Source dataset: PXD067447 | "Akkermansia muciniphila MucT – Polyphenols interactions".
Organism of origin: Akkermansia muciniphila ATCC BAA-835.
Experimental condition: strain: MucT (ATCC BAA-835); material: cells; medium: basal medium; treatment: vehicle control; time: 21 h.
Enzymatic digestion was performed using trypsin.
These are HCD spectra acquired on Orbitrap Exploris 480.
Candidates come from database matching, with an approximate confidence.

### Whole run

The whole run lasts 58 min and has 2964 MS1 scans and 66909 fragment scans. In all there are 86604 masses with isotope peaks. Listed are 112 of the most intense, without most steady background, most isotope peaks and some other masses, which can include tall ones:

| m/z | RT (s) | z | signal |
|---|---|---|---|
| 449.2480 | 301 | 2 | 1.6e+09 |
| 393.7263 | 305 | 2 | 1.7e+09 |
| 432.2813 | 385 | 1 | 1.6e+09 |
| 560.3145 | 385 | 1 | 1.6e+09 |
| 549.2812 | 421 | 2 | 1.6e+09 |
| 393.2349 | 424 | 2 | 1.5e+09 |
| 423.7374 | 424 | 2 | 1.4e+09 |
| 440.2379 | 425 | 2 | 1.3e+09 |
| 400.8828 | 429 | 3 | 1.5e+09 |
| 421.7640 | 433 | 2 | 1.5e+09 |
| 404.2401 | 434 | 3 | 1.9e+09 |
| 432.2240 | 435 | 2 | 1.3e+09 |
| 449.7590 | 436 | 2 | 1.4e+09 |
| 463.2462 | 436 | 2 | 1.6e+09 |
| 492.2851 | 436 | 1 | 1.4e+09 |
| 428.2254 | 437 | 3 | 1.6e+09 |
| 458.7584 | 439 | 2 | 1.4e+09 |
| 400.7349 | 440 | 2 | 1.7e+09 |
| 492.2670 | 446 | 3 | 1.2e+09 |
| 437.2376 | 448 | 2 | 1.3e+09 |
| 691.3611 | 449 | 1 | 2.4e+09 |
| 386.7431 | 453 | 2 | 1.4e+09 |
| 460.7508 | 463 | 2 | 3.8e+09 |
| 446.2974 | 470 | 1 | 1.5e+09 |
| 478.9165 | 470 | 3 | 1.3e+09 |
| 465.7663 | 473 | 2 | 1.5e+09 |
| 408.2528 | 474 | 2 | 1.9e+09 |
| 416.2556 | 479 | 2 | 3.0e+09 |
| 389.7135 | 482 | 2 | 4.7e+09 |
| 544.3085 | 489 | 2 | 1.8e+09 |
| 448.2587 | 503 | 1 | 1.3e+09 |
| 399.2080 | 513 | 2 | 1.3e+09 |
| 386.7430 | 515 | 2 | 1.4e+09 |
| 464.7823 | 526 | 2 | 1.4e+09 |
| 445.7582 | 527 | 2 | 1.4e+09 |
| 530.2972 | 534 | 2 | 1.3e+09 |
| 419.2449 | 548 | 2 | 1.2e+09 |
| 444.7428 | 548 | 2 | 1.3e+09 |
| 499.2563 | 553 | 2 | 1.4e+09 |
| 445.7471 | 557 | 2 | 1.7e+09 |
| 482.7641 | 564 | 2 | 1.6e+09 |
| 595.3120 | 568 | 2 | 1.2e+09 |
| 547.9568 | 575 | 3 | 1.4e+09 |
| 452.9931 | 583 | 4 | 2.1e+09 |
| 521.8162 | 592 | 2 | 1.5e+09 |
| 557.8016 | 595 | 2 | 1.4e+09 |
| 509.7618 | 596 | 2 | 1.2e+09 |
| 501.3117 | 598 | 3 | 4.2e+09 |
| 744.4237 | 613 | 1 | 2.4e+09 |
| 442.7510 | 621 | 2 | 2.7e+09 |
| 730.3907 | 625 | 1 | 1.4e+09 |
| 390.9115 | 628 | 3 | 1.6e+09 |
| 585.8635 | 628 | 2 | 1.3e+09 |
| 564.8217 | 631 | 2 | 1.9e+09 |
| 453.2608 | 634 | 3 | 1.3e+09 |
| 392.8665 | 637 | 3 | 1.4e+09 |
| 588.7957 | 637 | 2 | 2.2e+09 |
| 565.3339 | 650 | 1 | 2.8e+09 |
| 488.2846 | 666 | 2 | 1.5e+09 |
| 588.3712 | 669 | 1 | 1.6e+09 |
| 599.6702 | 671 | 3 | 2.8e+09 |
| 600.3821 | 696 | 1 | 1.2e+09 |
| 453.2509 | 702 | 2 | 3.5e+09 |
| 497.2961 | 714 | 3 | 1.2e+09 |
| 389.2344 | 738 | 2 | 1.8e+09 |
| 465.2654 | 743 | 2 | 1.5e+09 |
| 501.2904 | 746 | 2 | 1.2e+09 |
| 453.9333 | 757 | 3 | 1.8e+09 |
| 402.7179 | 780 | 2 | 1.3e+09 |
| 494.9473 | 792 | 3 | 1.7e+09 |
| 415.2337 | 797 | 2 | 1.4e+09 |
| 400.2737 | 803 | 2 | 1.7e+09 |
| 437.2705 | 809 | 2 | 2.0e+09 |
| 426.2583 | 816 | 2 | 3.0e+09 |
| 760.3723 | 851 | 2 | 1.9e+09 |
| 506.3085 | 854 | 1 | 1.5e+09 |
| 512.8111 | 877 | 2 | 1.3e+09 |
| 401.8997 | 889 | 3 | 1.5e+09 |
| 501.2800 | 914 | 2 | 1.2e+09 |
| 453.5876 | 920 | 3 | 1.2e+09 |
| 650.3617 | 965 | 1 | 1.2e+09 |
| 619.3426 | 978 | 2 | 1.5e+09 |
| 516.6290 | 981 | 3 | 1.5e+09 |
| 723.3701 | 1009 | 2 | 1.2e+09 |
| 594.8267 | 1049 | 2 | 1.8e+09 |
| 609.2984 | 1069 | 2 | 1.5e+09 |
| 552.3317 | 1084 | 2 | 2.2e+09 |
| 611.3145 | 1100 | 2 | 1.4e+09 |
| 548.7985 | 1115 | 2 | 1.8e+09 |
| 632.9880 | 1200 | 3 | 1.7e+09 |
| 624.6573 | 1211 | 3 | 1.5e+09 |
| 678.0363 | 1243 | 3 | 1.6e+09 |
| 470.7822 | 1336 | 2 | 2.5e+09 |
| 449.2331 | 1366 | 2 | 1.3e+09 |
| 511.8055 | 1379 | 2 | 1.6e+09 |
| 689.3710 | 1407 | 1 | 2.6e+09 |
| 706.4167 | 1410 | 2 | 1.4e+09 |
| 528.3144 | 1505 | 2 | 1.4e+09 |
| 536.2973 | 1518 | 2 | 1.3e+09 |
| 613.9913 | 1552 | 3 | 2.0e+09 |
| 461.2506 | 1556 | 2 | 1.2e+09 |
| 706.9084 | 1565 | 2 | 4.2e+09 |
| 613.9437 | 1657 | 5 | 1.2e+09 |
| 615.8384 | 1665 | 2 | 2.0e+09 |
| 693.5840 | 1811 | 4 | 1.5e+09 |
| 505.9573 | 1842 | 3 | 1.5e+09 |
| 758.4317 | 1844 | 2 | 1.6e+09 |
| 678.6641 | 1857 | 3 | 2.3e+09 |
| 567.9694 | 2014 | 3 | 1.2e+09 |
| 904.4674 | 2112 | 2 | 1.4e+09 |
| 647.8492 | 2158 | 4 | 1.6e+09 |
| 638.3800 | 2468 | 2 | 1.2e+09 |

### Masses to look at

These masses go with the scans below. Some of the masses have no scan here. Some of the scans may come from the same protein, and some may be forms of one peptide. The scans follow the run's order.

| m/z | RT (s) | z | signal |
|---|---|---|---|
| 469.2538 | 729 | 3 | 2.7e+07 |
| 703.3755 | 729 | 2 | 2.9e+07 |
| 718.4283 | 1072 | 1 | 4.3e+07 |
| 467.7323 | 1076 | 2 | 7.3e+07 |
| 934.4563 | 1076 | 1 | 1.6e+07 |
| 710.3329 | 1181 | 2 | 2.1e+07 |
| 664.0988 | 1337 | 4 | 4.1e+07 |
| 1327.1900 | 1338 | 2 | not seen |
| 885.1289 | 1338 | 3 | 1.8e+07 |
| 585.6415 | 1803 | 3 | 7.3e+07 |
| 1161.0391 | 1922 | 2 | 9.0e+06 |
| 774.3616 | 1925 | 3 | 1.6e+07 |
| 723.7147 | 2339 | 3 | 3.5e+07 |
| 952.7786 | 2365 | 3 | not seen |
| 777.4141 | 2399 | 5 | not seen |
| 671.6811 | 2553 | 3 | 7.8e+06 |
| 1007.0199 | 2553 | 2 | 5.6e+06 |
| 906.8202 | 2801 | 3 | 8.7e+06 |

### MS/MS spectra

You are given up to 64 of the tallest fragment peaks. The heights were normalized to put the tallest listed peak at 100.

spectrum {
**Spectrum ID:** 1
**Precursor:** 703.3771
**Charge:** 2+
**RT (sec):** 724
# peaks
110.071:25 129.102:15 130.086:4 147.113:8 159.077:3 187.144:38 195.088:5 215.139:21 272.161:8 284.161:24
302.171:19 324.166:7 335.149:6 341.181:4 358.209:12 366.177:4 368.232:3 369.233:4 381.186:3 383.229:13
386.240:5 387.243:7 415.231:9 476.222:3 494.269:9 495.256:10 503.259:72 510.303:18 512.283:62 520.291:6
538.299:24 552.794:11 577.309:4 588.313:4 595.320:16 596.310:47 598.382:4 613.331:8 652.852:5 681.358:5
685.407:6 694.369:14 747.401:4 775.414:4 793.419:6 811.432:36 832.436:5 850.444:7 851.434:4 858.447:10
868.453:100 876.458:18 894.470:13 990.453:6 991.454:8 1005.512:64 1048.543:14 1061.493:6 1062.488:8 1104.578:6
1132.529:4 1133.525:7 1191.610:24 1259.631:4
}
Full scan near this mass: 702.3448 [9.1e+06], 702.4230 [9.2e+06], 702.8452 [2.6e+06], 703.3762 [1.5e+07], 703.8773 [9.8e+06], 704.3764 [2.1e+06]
Peak labels:
147.113  y1
358.209  y3
415.231  y4
512.283  y5
613.331  y6
811.432  y8
868.453  y9
1005.512  y10
503.259  y10²⁺
1104.578  y11
552.794  y11²⁺
1191.610  y12
596.310  y12²⁺
652.852  y13²⁺
215.139  b2
302.171  b3
538.299  b5
595.320  b6
793.419  b8
894.470  b9
1048.543  b11
1259.631  b13
129.102  y1-H2O
130.086  y1-NH3
341.181  y3-NH3
495.256  y5-NH3
850.444  y9-H2O
851.434  y9-NH3
284.161  b3-H2O
383.229  b4-H2O
520.291  b5-H2O
577.309  b6-H2O
775.414  b8-H2O
876.458  b9-H2O
187.144  a2
510.303  a5
694.369  prec-H2O²⁺
195.088  internal-HG
324.166  internal-SVH
366.177  internal-PGPN
381.186  internal-SVHG
110.071  imm. H
ID: TISVHGPTTPGPNK (99%)
From: Uncharacterized protein (Amuc_2123, B2UPQ4)

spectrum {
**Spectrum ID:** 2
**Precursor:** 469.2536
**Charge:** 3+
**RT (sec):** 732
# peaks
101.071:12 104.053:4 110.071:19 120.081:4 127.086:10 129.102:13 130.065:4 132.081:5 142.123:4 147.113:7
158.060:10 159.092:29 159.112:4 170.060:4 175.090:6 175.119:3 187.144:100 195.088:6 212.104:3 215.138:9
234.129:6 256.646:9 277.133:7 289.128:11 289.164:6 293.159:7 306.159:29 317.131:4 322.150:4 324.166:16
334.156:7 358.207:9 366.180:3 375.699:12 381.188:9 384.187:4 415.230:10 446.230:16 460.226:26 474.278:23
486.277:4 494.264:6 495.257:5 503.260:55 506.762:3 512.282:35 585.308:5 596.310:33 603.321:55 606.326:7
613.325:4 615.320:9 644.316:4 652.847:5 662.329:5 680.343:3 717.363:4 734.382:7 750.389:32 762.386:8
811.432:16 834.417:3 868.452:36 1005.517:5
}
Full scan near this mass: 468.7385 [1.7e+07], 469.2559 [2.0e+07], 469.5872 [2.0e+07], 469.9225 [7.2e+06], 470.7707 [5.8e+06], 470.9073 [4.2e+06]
The same neutral mass as scan 1, at another charge and at about the same time. The peaks in common include that scan's y5, y6, y8, y9, y10, y10²⁺, y12²⁺ and y13²⁺.
Peak labels:
147.113  y1
358.207  y3
415.230  y4
512.282  y5
256.646  y5²⁺
613.325  y6
811.432  y8
868.452  y9
1005.517  y10
503.260  y10²⁺
596.310  y12²⁺
652.847  y13²⁺
215.138  b2
129.102  y1-H2O
495.257  y5-NH3
187.144  a2
195.088  internal-HG
212.104  internal-PN
324.166  internal-SVH
366.180  internal-PGPN
381.188  internal-SVHG
110.071  imm. H
ID: TISVHGPTTPGPNK (99%)
From: Uncharacterized protein (Amuc_2123, B2UPQ4)

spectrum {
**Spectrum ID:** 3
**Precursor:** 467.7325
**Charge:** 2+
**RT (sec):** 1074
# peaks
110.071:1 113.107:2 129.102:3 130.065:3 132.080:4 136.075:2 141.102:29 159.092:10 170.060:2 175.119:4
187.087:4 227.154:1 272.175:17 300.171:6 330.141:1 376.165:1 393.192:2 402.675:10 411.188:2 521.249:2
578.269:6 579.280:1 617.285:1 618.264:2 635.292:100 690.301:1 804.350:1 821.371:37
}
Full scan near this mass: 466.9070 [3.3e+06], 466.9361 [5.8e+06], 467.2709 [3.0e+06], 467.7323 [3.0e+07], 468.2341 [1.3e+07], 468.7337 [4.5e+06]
Peak labels:
175.119  y1
393.192  y3
521.249  y4
578.269  y5
635.292  y6
821.371  y7
411.188  y7²⁺
300.171  b2
376.165  y3-NH3
617.285  y6-H2O
618.264  y6-NH3
804.350  y7-NH3
402.675  y7-NH3²⁺
272.175  a2
330.141  internal-GGQS
159.092  imm. W
ID: IWGGQSMR (99%)
From: Mannose-6-phosphate isomerase (Amuc_1245, B2URI5)

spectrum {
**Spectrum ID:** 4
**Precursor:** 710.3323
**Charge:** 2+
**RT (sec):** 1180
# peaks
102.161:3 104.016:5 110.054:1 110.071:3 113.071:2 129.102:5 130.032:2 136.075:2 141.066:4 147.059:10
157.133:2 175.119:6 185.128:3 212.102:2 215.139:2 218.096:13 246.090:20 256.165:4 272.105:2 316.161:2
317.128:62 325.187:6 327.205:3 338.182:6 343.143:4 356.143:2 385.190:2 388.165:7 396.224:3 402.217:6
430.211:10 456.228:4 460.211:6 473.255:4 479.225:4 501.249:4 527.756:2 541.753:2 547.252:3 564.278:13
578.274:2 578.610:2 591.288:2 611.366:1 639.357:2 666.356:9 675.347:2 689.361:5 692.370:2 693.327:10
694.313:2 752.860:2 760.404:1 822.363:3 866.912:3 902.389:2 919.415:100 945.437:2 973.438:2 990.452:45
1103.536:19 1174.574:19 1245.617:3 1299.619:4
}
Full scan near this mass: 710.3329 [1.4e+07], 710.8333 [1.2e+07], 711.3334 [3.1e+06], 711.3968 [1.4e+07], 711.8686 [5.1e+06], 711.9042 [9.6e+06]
Peak labels:
175.119  y1
338.182  y2
564.278  y4
693.327  y5
822.363  y6
919.415  y7
460.211  y7²⁺
990.452  y8
1103.536  y9
1174.574  y10
1245.617  y11
246.090  b2
317.128  b3
430.211  b4
501.249  b5
547.252  y4-NH3
902.389  y7-NH3
147.059  a1
218.096  a2
402.217  a4
473.255  a5
157.133  internal-AL-CO
185.128  internal-AL
256.165  internal-AAL
327.205  internal-AALA
356.143  internal-PEE
136.075  imm. Y
ID: C(pam)AALAPEEPEYR (85%)
From: Uncharacterized protein (Amuc_2123, B2UPQ4)

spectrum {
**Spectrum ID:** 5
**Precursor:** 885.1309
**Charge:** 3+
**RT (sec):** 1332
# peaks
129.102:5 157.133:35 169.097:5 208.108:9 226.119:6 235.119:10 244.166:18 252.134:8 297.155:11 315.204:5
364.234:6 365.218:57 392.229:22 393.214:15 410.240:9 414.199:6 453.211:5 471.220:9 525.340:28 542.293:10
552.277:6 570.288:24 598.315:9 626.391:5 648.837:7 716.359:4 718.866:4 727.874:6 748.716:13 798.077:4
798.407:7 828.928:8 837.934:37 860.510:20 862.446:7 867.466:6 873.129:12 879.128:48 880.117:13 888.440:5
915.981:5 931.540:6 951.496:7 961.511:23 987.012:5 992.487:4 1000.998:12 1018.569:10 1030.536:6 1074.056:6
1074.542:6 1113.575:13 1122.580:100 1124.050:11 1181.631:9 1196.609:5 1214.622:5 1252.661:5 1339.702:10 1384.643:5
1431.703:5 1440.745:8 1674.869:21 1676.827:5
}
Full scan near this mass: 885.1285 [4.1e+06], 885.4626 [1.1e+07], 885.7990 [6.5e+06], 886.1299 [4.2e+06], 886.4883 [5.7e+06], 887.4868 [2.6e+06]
Peak labels:
244.166  y2
315.204  y3
525.340  y5
626.391  y6
860.510  y8
931.540  y9
1018.569  y10
1181.631  y11
1252.661  y12
1339.702  y13
1440.745  y14
1674.869  y16
837.934  y16²⁺
915.981  y18²⁺
951.496  y19²⁺
987.012  y20²⁺
1030.536  y21²⁺
1074.056  y22²⁺
1122.580  y23²⁺
1214.622  y25²⁺
226.119  b2
297.155  b3
410.240  b4
129.102  y1-H2O
828.928  y16-H2O²⁺
1113.575  y23-H2O²⁺
208.108  b2-H2O
392.229  b4-H2O
393.214  b4-NH3
862.446  b10-H2O
961.511  b11-H2O
1196.609  b13-NH3
598.315  b13-H2O²⁺
648.837  b14-H2O²⁺
727.874  b16-H2O²⁺
888.440  b19-H2O²⁺
879.128  prec-H2O³⁺
169.097  internal-PA
235.119  internal-PH
414.199  internal-PSSAA
471.220  internal-PSSAAG
ID: QPAIPSSAAGVPHTSAYSAPHTPLAPK (99%)
From: Uncharacterized protein (Amuc_2123, B2UPQ4)

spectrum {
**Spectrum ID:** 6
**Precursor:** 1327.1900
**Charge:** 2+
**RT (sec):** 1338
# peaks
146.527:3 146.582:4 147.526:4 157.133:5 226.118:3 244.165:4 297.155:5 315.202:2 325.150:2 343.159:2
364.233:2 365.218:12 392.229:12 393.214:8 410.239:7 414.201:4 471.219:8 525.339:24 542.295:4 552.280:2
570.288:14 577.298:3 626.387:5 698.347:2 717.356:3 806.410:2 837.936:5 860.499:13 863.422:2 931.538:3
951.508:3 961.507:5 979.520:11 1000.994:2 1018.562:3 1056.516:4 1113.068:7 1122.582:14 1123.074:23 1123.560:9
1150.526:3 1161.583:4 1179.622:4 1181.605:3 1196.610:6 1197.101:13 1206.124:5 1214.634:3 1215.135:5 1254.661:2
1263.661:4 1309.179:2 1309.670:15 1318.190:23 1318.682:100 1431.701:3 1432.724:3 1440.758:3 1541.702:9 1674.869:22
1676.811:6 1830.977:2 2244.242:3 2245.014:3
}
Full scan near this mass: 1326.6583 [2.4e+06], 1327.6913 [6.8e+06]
Same neutral mass as scan 5, at another charge and at about the same time. The peaks in common include scan 5's y9, y10, y14, y16, y16²⁺, y19²⁺, y23²⁺ and y25²⁺.
Peak labels:
244.165  y2
315.202  y3
525.339  y5
626.387  y6
860.499  y8
931.538  y9
1018.562  y10
1440.758  y14
1674.869  y16
837.936  y16²⁺
951.508  y19²⁺
1122.582  y23²⁺
1214.634  y25²⁺
226.118  b2
297.155  b3
410.239  b4
979.520  b11
1206.124  y25-NH3²⁺
1254.661  y26-NH3²⁺
392.229  b4-H2O
393.214  b4-NH3
577.298  b6-NH3
806.410  b9-NH3
863.422  b10-NH3
961.507  b11-H2O
1196.610  b13-NH3
1056.516  b22-NH3²⁺
1161.583  b24-NH3²⁺
1197.101  b25-NH3²⁺
1318.190  prec-H2O²⁺
1318.682  prec-NH3²⁺
343.159  internal-PSSA
414.201  internal-PSSAA
471.219  internal-PSSAAG
1123.074  y23²⁺ M+1
1215.135  y25²⁺ M+1
ID: QPAIPSSAAGVPHTSAYSAPHTPLAPK (99%)
From: Uncharacterized protein (Amuc_2123, B2UPQ4)

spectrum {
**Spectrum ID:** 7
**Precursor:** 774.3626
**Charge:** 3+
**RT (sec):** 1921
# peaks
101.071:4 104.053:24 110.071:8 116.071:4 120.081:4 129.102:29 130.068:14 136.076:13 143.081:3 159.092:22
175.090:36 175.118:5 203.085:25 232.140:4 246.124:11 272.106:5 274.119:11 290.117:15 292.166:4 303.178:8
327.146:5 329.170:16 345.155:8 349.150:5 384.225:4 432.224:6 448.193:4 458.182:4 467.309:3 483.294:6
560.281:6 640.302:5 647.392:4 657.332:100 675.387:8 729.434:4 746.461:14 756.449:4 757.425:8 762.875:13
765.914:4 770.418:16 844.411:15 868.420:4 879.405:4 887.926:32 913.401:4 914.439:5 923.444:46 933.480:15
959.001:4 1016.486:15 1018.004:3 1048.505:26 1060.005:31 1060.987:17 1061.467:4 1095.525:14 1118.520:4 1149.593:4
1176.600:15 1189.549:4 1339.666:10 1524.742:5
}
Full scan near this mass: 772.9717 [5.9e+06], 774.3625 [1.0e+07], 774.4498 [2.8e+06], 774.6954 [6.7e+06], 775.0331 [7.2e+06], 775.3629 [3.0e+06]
Peak labels:
175.118  y1
232.140  y2
303.178  y3
432.224  y4
560.281  y5
657.332  y6
329.170  y6²⁺
770.418  y7
933.480  y8
1048.505  y9
1176.600  y10
1339.666  y11
1524.742  y13
762.875  y13²⁺
844.411  y14²⁺
887.926  y15²⁺
923.444  y16²⁺
1016.486  y17²⁺
1060.005  y18²⁺
1095.525  y19²⁺
203.085  b2
290.117  b3
640.302  y6-NH3
879.405  y15-NH3²⁺
914.439  y16-H2O²⁺
272.106  b3-H2O
458.182  b4-H2O
175.090  a2
246.124  internal-SW-CO
274.119  internal-SW
292.166  internal-YK
327.146  internal-ASW-H2O
345.155  internal-ASW
349.150  internal-YGQ
101.071  imm. Q
104.053  imm. M
136.076  imm. Y
159.092  imm. W
ID: MASWASYGQYKDYLPQEAGR (99%)
From: Uncharacterized protein (Amuc_2123, B2UPQ4)

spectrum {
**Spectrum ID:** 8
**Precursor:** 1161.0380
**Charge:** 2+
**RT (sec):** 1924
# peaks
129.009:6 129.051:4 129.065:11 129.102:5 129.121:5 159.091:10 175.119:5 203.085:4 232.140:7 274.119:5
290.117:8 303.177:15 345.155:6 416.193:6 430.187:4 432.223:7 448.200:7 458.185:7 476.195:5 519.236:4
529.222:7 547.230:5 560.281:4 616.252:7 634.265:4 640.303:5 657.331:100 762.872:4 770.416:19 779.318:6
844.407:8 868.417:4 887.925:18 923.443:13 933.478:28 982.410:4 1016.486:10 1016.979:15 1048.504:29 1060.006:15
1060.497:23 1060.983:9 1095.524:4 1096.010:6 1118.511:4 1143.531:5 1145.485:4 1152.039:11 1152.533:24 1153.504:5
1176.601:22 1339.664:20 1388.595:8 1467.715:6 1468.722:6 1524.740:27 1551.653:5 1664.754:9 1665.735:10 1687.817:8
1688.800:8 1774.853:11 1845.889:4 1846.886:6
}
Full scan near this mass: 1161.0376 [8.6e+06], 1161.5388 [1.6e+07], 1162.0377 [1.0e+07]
Same neutral mass as scan 7, at another charge and at about the same time. The peaks in common include that scan's y13, y13²⁺, y14²⁺, y15²⁺, y16²⁺, y17²⁺, y18²⁺ and y19²⁺.
Peak labels:
175.119  y1
232.140  y2
303.177  y3
432.223  y4
560.281  y5
657.331  y6
770.416  y7
933.478  y8
1048.504  y9
1176.601  y10
1339.664  y11
1467.715  y12
1524.740  y13
762.872  y13²⁺
1687.817  y14
844.407  y14²⁺
1774.853  y15
887.925  y15²⁺
1845.889  y16
923.443  y16²⁺
1016.486  y17²⁺
1060.006  y18²⁺
1095.524  y19²⁺
203.085  b2
290.117  b3
476.195  b4
547.230  b5
634.265  b6
982.410  b9
1145.485  b10
1388.595  b12
1551.653  b13
1664.754  b14
640.303  y6-NH3
458.185  b4-H2O
529.222  b5-H2O
616.252  b6-H2O
779.318  b7-H2O
448.200  a4
519.236  a5
1152.039  prec-H2O²⁺
1152.533  prec-NH3²⁺
129.065  internal-AG
274.119  internal-SW
345.155  internal-ASW
416.193  internal-ASWA
159.091  imm. W
1016.979  y17²⁺ M+1
1468.722  y12 M+1
1846.886  y16 M+1
ID: MASWASYGQYKDYLPQEAGR (99%)
From: Uncharacterized protein (Amuc_2123, B2UPQ4)

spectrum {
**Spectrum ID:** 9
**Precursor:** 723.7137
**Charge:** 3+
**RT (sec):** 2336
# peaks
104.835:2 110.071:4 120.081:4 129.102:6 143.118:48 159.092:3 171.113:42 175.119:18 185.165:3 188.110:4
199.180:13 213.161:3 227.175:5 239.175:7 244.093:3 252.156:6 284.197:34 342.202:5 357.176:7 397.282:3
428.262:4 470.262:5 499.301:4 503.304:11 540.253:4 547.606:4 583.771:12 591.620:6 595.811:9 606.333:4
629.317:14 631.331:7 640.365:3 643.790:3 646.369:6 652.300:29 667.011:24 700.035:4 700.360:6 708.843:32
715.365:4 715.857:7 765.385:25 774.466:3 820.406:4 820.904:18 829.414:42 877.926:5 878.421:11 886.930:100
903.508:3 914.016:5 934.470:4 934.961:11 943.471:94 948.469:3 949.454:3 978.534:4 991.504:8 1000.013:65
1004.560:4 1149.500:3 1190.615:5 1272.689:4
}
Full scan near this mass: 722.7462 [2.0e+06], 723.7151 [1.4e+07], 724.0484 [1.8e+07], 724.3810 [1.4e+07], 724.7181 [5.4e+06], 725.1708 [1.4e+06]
Peak labels:
175.119  y1
503.304  y4
252.156  y4²⁺
540.253  y9²⁺
583.771  y10²⁺
652.300  y11²⁺
708.843  y12²⁺
765.385  y13²⁺
829.414  y14²⁺
886.930  y15²⁺
943.471  y16²⁺
629.317  y16³⁺
1000.013  y17²⁺
667.011  y17³⁺
700.035  y18³⁺
171.113  b2
284.197  b3
397.282  b4
640.365  b6
1149.500  y10-NH3
643.790  y11-NH3²⁺
820.406  y14-H2O²⁺
820.904  y14-NH3²⁺
877.926  y15-H2O²⁺
878.421  y15-NH3²⁺
934.470  y16-H2O²⁺
934.961  y16-NH3²⁺
991.504  y17-NH3²⁺
143.118  a2
185.165  internal-VI-CO
199.180  internal-II-CO
213.161  internal-VI
227.175  internal-II
244.093  internal-DQ
342.202  internal-IID
357.176  internal-IDQ
470.262  internal-IIDQ
110.071  imm. H
159.092  imm. W
ID: AVIIDQLLHSGWMSDATRR (99%)
From: Uncharacterized protein (Amuc_2123, B2UPQ4)

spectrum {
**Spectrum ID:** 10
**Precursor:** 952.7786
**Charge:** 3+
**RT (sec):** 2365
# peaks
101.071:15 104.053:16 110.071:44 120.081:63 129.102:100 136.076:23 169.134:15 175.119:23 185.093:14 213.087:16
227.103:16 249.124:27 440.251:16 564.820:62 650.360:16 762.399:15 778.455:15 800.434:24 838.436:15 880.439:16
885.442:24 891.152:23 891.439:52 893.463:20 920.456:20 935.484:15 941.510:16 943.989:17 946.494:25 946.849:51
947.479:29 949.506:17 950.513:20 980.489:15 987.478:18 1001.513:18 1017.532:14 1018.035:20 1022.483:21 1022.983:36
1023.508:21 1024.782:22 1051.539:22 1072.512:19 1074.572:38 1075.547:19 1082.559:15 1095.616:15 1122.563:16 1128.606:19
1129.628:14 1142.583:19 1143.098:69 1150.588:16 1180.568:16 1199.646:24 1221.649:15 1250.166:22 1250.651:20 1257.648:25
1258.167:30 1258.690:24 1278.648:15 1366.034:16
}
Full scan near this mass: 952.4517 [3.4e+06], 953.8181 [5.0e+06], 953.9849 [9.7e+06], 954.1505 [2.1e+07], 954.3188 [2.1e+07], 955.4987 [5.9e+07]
Peak labels:
175.119  y1
650.360  y6
778.455  y7
1095.616  y10
885.442  y17²⁺
987.478  y19²⁺
1022.983  y20²⁺
1072.512  y21²⁺
1180.568  y23²⁺
185.093  b2
101.071  imm. Q
120.081  imm. F
ID: PSPSQDTVACTCPSCGNLFAVKASFLGR (90%)
From: Uncharacterized protein (Amuc_2123, B2UPQ4)

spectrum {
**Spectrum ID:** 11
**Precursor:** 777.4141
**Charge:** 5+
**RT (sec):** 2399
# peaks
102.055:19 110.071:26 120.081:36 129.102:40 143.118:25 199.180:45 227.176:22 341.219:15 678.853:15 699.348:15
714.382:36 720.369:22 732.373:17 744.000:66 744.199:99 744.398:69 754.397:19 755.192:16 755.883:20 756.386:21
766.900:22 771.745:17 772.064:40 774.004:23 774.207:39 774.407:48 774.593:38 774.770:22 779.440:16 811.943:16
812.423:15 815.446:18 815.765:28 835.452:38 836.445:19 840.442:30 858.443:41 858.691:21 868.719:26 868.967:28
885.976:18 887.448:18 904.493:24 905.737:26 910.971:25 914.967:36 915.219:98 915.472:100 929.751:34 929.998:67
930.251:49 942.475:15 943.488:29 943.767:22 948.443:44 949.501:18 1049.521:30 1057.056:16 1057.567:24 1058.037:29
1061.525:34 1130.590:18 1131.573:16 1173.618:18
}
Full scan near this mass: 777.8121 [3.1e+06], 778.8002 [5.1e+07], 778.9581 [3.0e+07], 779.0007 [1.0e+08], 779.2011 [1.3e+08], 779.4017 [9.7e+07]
Peak labels:
714.382  y11²⁺
835.452  y13²⁺
949.501  y15²⁺
1057.056  y17²⁺
1130.590  y18²⁺
815.446  y20³⁺
858.443  y21³⁺
942.475  y23³⁺
227.176  b2
341.219  b3
1173.618  b10
720.369  b12²⁺
755.883  b13²⁺
812.423  b14²⁺
885.976  b15²⁺
1058.037  b18²⁺
699.348  y5-NH3
1049.521  b18-NH3²⁺
199.180  a2
774.004  prec-NH3⁵⁺
102.055  imm. E
110.071  imm. H
120.081  imm. F
756.386  b13²⁺ M+1
774.207  prec-NH3⁵⁺ M+1
774.407  prec-NH3⁵⁺ M+2
ID: LLNISDRFVDHEALFSQEVNKDLLEQLQQRER (90%)
From: Uncharacterized protein (Amuc_2123, B2UPQ4)

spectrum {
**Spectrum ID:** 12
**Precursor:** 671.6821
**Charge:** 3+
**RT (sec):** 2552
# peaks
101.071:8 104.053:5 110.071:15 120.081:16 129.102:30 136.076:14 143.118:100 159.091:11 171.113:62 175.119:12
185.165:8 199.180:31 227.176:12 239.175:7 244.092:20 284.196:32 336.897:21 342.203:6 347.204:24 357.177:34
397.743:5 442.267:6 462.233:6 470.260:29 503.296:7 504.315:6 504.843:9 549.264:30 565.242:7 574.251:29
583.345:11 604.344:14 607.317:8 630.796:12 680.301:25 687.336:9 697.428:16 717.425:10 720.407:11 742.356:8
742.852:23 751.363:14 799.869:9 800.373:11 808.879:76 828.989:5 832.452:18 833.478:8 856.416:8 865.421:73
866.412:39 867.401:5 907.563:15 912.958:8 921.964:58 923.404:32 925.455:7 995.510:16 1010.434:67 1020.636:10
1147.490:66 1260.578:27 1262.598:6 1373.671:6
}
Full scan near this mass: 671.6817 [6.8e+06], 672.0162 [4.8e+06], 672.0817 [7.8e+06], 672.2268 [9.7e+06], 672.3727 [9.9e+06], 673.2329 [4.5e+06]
Against scan 9, this peptide measures about 156.09 Da lighter. Shared peaks include scan 9's b2, b3 and y1. Shifted by that mass, divided by the ion's charge: that scan's y4 to 347.204 (y3 here), y11²⁺ to 574.251 (y10²⁺ here), y12²⁺ to 630.796 (y11²⁺ here), y13²⁺ to 687.336 (y12²⁺ here), y14²⁺ to 751.363 (y13²⁺ here).
Peak labels:
175.119  y1
347.204  y3
462.233  y4
549.264  y5
680.301  y6
923.404  y8
1010.434  y9
1147.490  y10
574.251  y10²⁺
1260.578  y11
630.796  y11²⁺
1373.671  y12
687.336  y12²⁺
751.363  y13²⁺
808.879  y14²⁺
865.421  y15²⁺
921.964  y16²⁺
171.113  b2
284.196  b3
565.242  y10-H2O²⁺
742.356  y13-H2O²⁺
742.852  y13-NH3²⁺
799.869  y14-H2O²⁺
800.373  y14-NH3²⁺
856.416  y15-H2O²⁺
912.958  y16-H2O²⁺
143.118  a2
199.180  internal-II-CO
227.176  internal-II
244.092  internal-DQ
342.203  internal-IID
357.177  internal-IDQ
470.260  internal-IIDQ
101.071  imm. Q
104.053  imm. M
110.071  imm. H
159.091  imm. W
ID: AVIIDQLLHSGWMSDATR (99%)
From: Uncharacterized protein (Amuc_2123, B2UPQ4)
Likely interfering peptide: KPVTTVAPLLYDLTSLQR/3 at m/z 672.39, with y4 503.296, y5 604.344, b7 697.428, y6 717.425, y7 832.452, b9 907.563, y8 995.510

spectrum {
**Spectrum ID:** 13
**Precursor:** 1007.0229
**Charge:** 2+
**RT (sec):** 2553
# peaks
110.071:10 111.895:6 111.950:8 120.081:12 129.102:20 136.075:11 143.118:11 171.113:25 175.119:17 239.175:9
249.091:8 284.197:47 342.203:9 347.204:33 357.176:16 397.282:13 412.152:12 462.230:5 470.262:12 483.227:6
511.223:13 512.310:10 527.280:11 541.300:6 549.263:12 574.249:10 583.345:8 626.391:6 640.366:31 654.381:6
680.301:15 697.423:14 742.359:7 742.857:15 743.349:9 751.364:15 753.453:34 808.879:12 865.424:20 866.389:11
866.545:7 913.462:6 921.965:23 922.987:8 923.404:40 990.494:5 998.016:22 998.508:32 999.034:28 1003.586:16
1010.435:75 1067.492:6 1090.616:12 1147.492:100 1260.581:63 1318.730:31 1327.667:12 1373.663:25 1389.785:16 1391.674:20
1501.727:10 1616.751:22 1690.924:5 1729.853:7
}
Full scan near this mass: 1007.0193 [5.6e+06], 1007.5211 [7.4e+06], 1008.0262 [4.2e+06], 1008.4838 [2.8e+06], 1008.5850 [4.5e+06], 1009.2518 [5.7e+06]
The same neutral mass as scan 12, in a different charge state and at about the same time. The peaks in common include that scan's y10, y10²⁺, y11, y12, y13²⁺, y14²⁺, y15²⁺ and y16²⁺.
Peak labels:
175.119  y1
347.204  y3
462.230  y4
549.263  y5
680.301  y6
866.389  y7
923.404  y8
1010.435  y9
1147.492  y10
574.249  y10²⁺
1260.581  y11
1373.663  y12
1501.727  y13
751.364  y13²⁺
1616.751  y14
808.879  y14²⁺
1729.853  y15
865.424  y15²⁺
921.965  y16²⁺
171.113  b2
284.197  b3
397.282  b4
512.310  b5
640.366  b6
753.453  b7
866.545  b8
1003.586  b9
1090.616  b10
742.359  y13-H2O²⁺
742.857  y13-NH3²⁺
143.118  a2
998.016  prec-H2O²⁺
998.508  prec-NH3²⁺
342.203  internal-IID
357.176  internal-IDQ
470.262  internal-IIDQ
110.071  imm. H
ID: AVIIDQLLHSGWMSDATR (90%)
From: Uncharacterized protein (Amuc_2123, B2UPQ4)

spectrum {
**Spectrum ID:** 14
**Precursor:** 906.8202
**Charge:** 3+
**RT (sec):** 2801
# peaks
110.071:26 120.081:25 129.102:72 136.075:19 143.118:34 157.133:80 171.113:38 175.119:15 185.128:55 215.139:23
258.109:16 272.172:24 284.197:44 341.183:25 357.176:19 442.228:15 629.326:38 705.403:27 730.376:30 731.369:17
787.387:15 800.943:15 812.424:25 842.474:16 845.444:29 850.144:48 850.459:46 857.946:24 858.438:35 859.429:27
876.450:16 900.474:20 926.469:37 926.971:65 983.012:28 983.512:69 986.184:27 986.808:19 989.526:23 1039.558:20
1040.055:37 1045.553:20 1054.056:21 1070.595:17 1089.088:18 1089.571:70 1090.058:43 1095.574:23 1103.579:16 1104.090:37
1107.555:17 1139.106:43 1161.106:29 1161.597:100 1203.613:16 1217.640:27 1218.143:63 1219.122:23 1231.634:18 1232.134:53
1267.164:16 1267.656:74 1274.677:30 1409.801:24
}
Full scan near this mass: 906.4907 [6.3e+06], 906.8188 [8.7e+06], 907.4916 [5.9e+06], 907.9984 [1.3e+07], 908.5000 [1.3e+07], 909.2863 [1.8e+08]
Peak labels: no assignments
ID: no peptide assigned

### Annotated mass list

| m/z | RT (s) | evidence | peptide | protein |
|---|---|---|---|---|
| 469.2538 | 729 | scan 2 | TISVHGPTTPGPNK | Uncharacterized protein (B2UPQ4) |
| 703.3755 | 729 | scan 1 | TISVHGPTTPGPNK | Uncharacterized protein (B2UPQ4) |
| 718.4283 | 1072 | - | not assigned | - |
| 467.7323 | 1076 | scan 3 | IWGGQSMR | Mannose-6-phosphate isomerase (B2URI5) |
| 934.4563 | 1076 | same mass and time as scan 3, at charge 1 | IWGGQSMR | Mannose-6-phosphate isomerase (B2URI5) |
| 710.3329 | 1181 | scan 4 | C(pam)AALAPEEPEYR | Uncharacterized protein (B2UPQ4) |
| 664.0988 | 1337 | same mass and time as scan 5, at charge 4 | QPAIPSSAAGVPHTSAYSAPHTPLAPK | Uncharacterized protein (B2UPQ4) |
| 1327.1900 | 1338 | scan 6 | QPAIPSSAAGVPHTSAYSAPHTPLAPK | Uncharacterized protein (B2UPQ4) |
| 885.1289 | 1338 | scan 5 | QPAIPSSAAGVPHTSAYSAPHTPLAPK | Uncharacterized protein (B2UPQ4) |
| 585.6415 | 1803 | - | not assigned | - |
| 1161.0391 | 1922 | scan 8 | MASWASYGQYKDYLPQEAGR | Uncharacterized protein (B2UPQ4) |
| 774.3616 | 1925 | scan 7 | MASWASYGQYKDYLPQEAGR | Uncharacterized protein (B2UPQ4) |
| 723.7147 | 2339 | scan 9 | AVIIDQLLHSGWMSDATRR | Uncharacterized protein (B2UPQ4) |
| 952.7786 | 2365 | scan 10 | PSPSQDTVACTCPSCGNLFAVKASFLGR | Uncharacterized protein (B2UPQ4) |
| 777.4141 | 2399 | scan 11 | LLNISDRFVDHEALFSQEVNKDLLEQLQQRER | Uncharacterized protein (B2UPQ4) |
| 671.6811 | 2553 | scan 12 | AVIIDQLLHSGWMSDATR | Uncharacterized protein (B2UPQ4) |
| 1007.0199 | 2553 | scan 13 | AVIIDQLLHSGWMSDATR | Uncharacterized protein (B2UPQ4) |
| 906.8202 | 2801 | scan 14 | not assigned | - |

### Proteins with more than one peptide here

- Scans 1, 2, 4, 5, 6, 7, 8, 9, 10, 11, 12 and 13: 8 peptides of Uncharacterized protein (Amuc_2123, B2UPQ4). These scans cover residues 2-29, 118-144, 151-164, 186-197, 244-275, 331-350 and 493-511 of its 516 residues.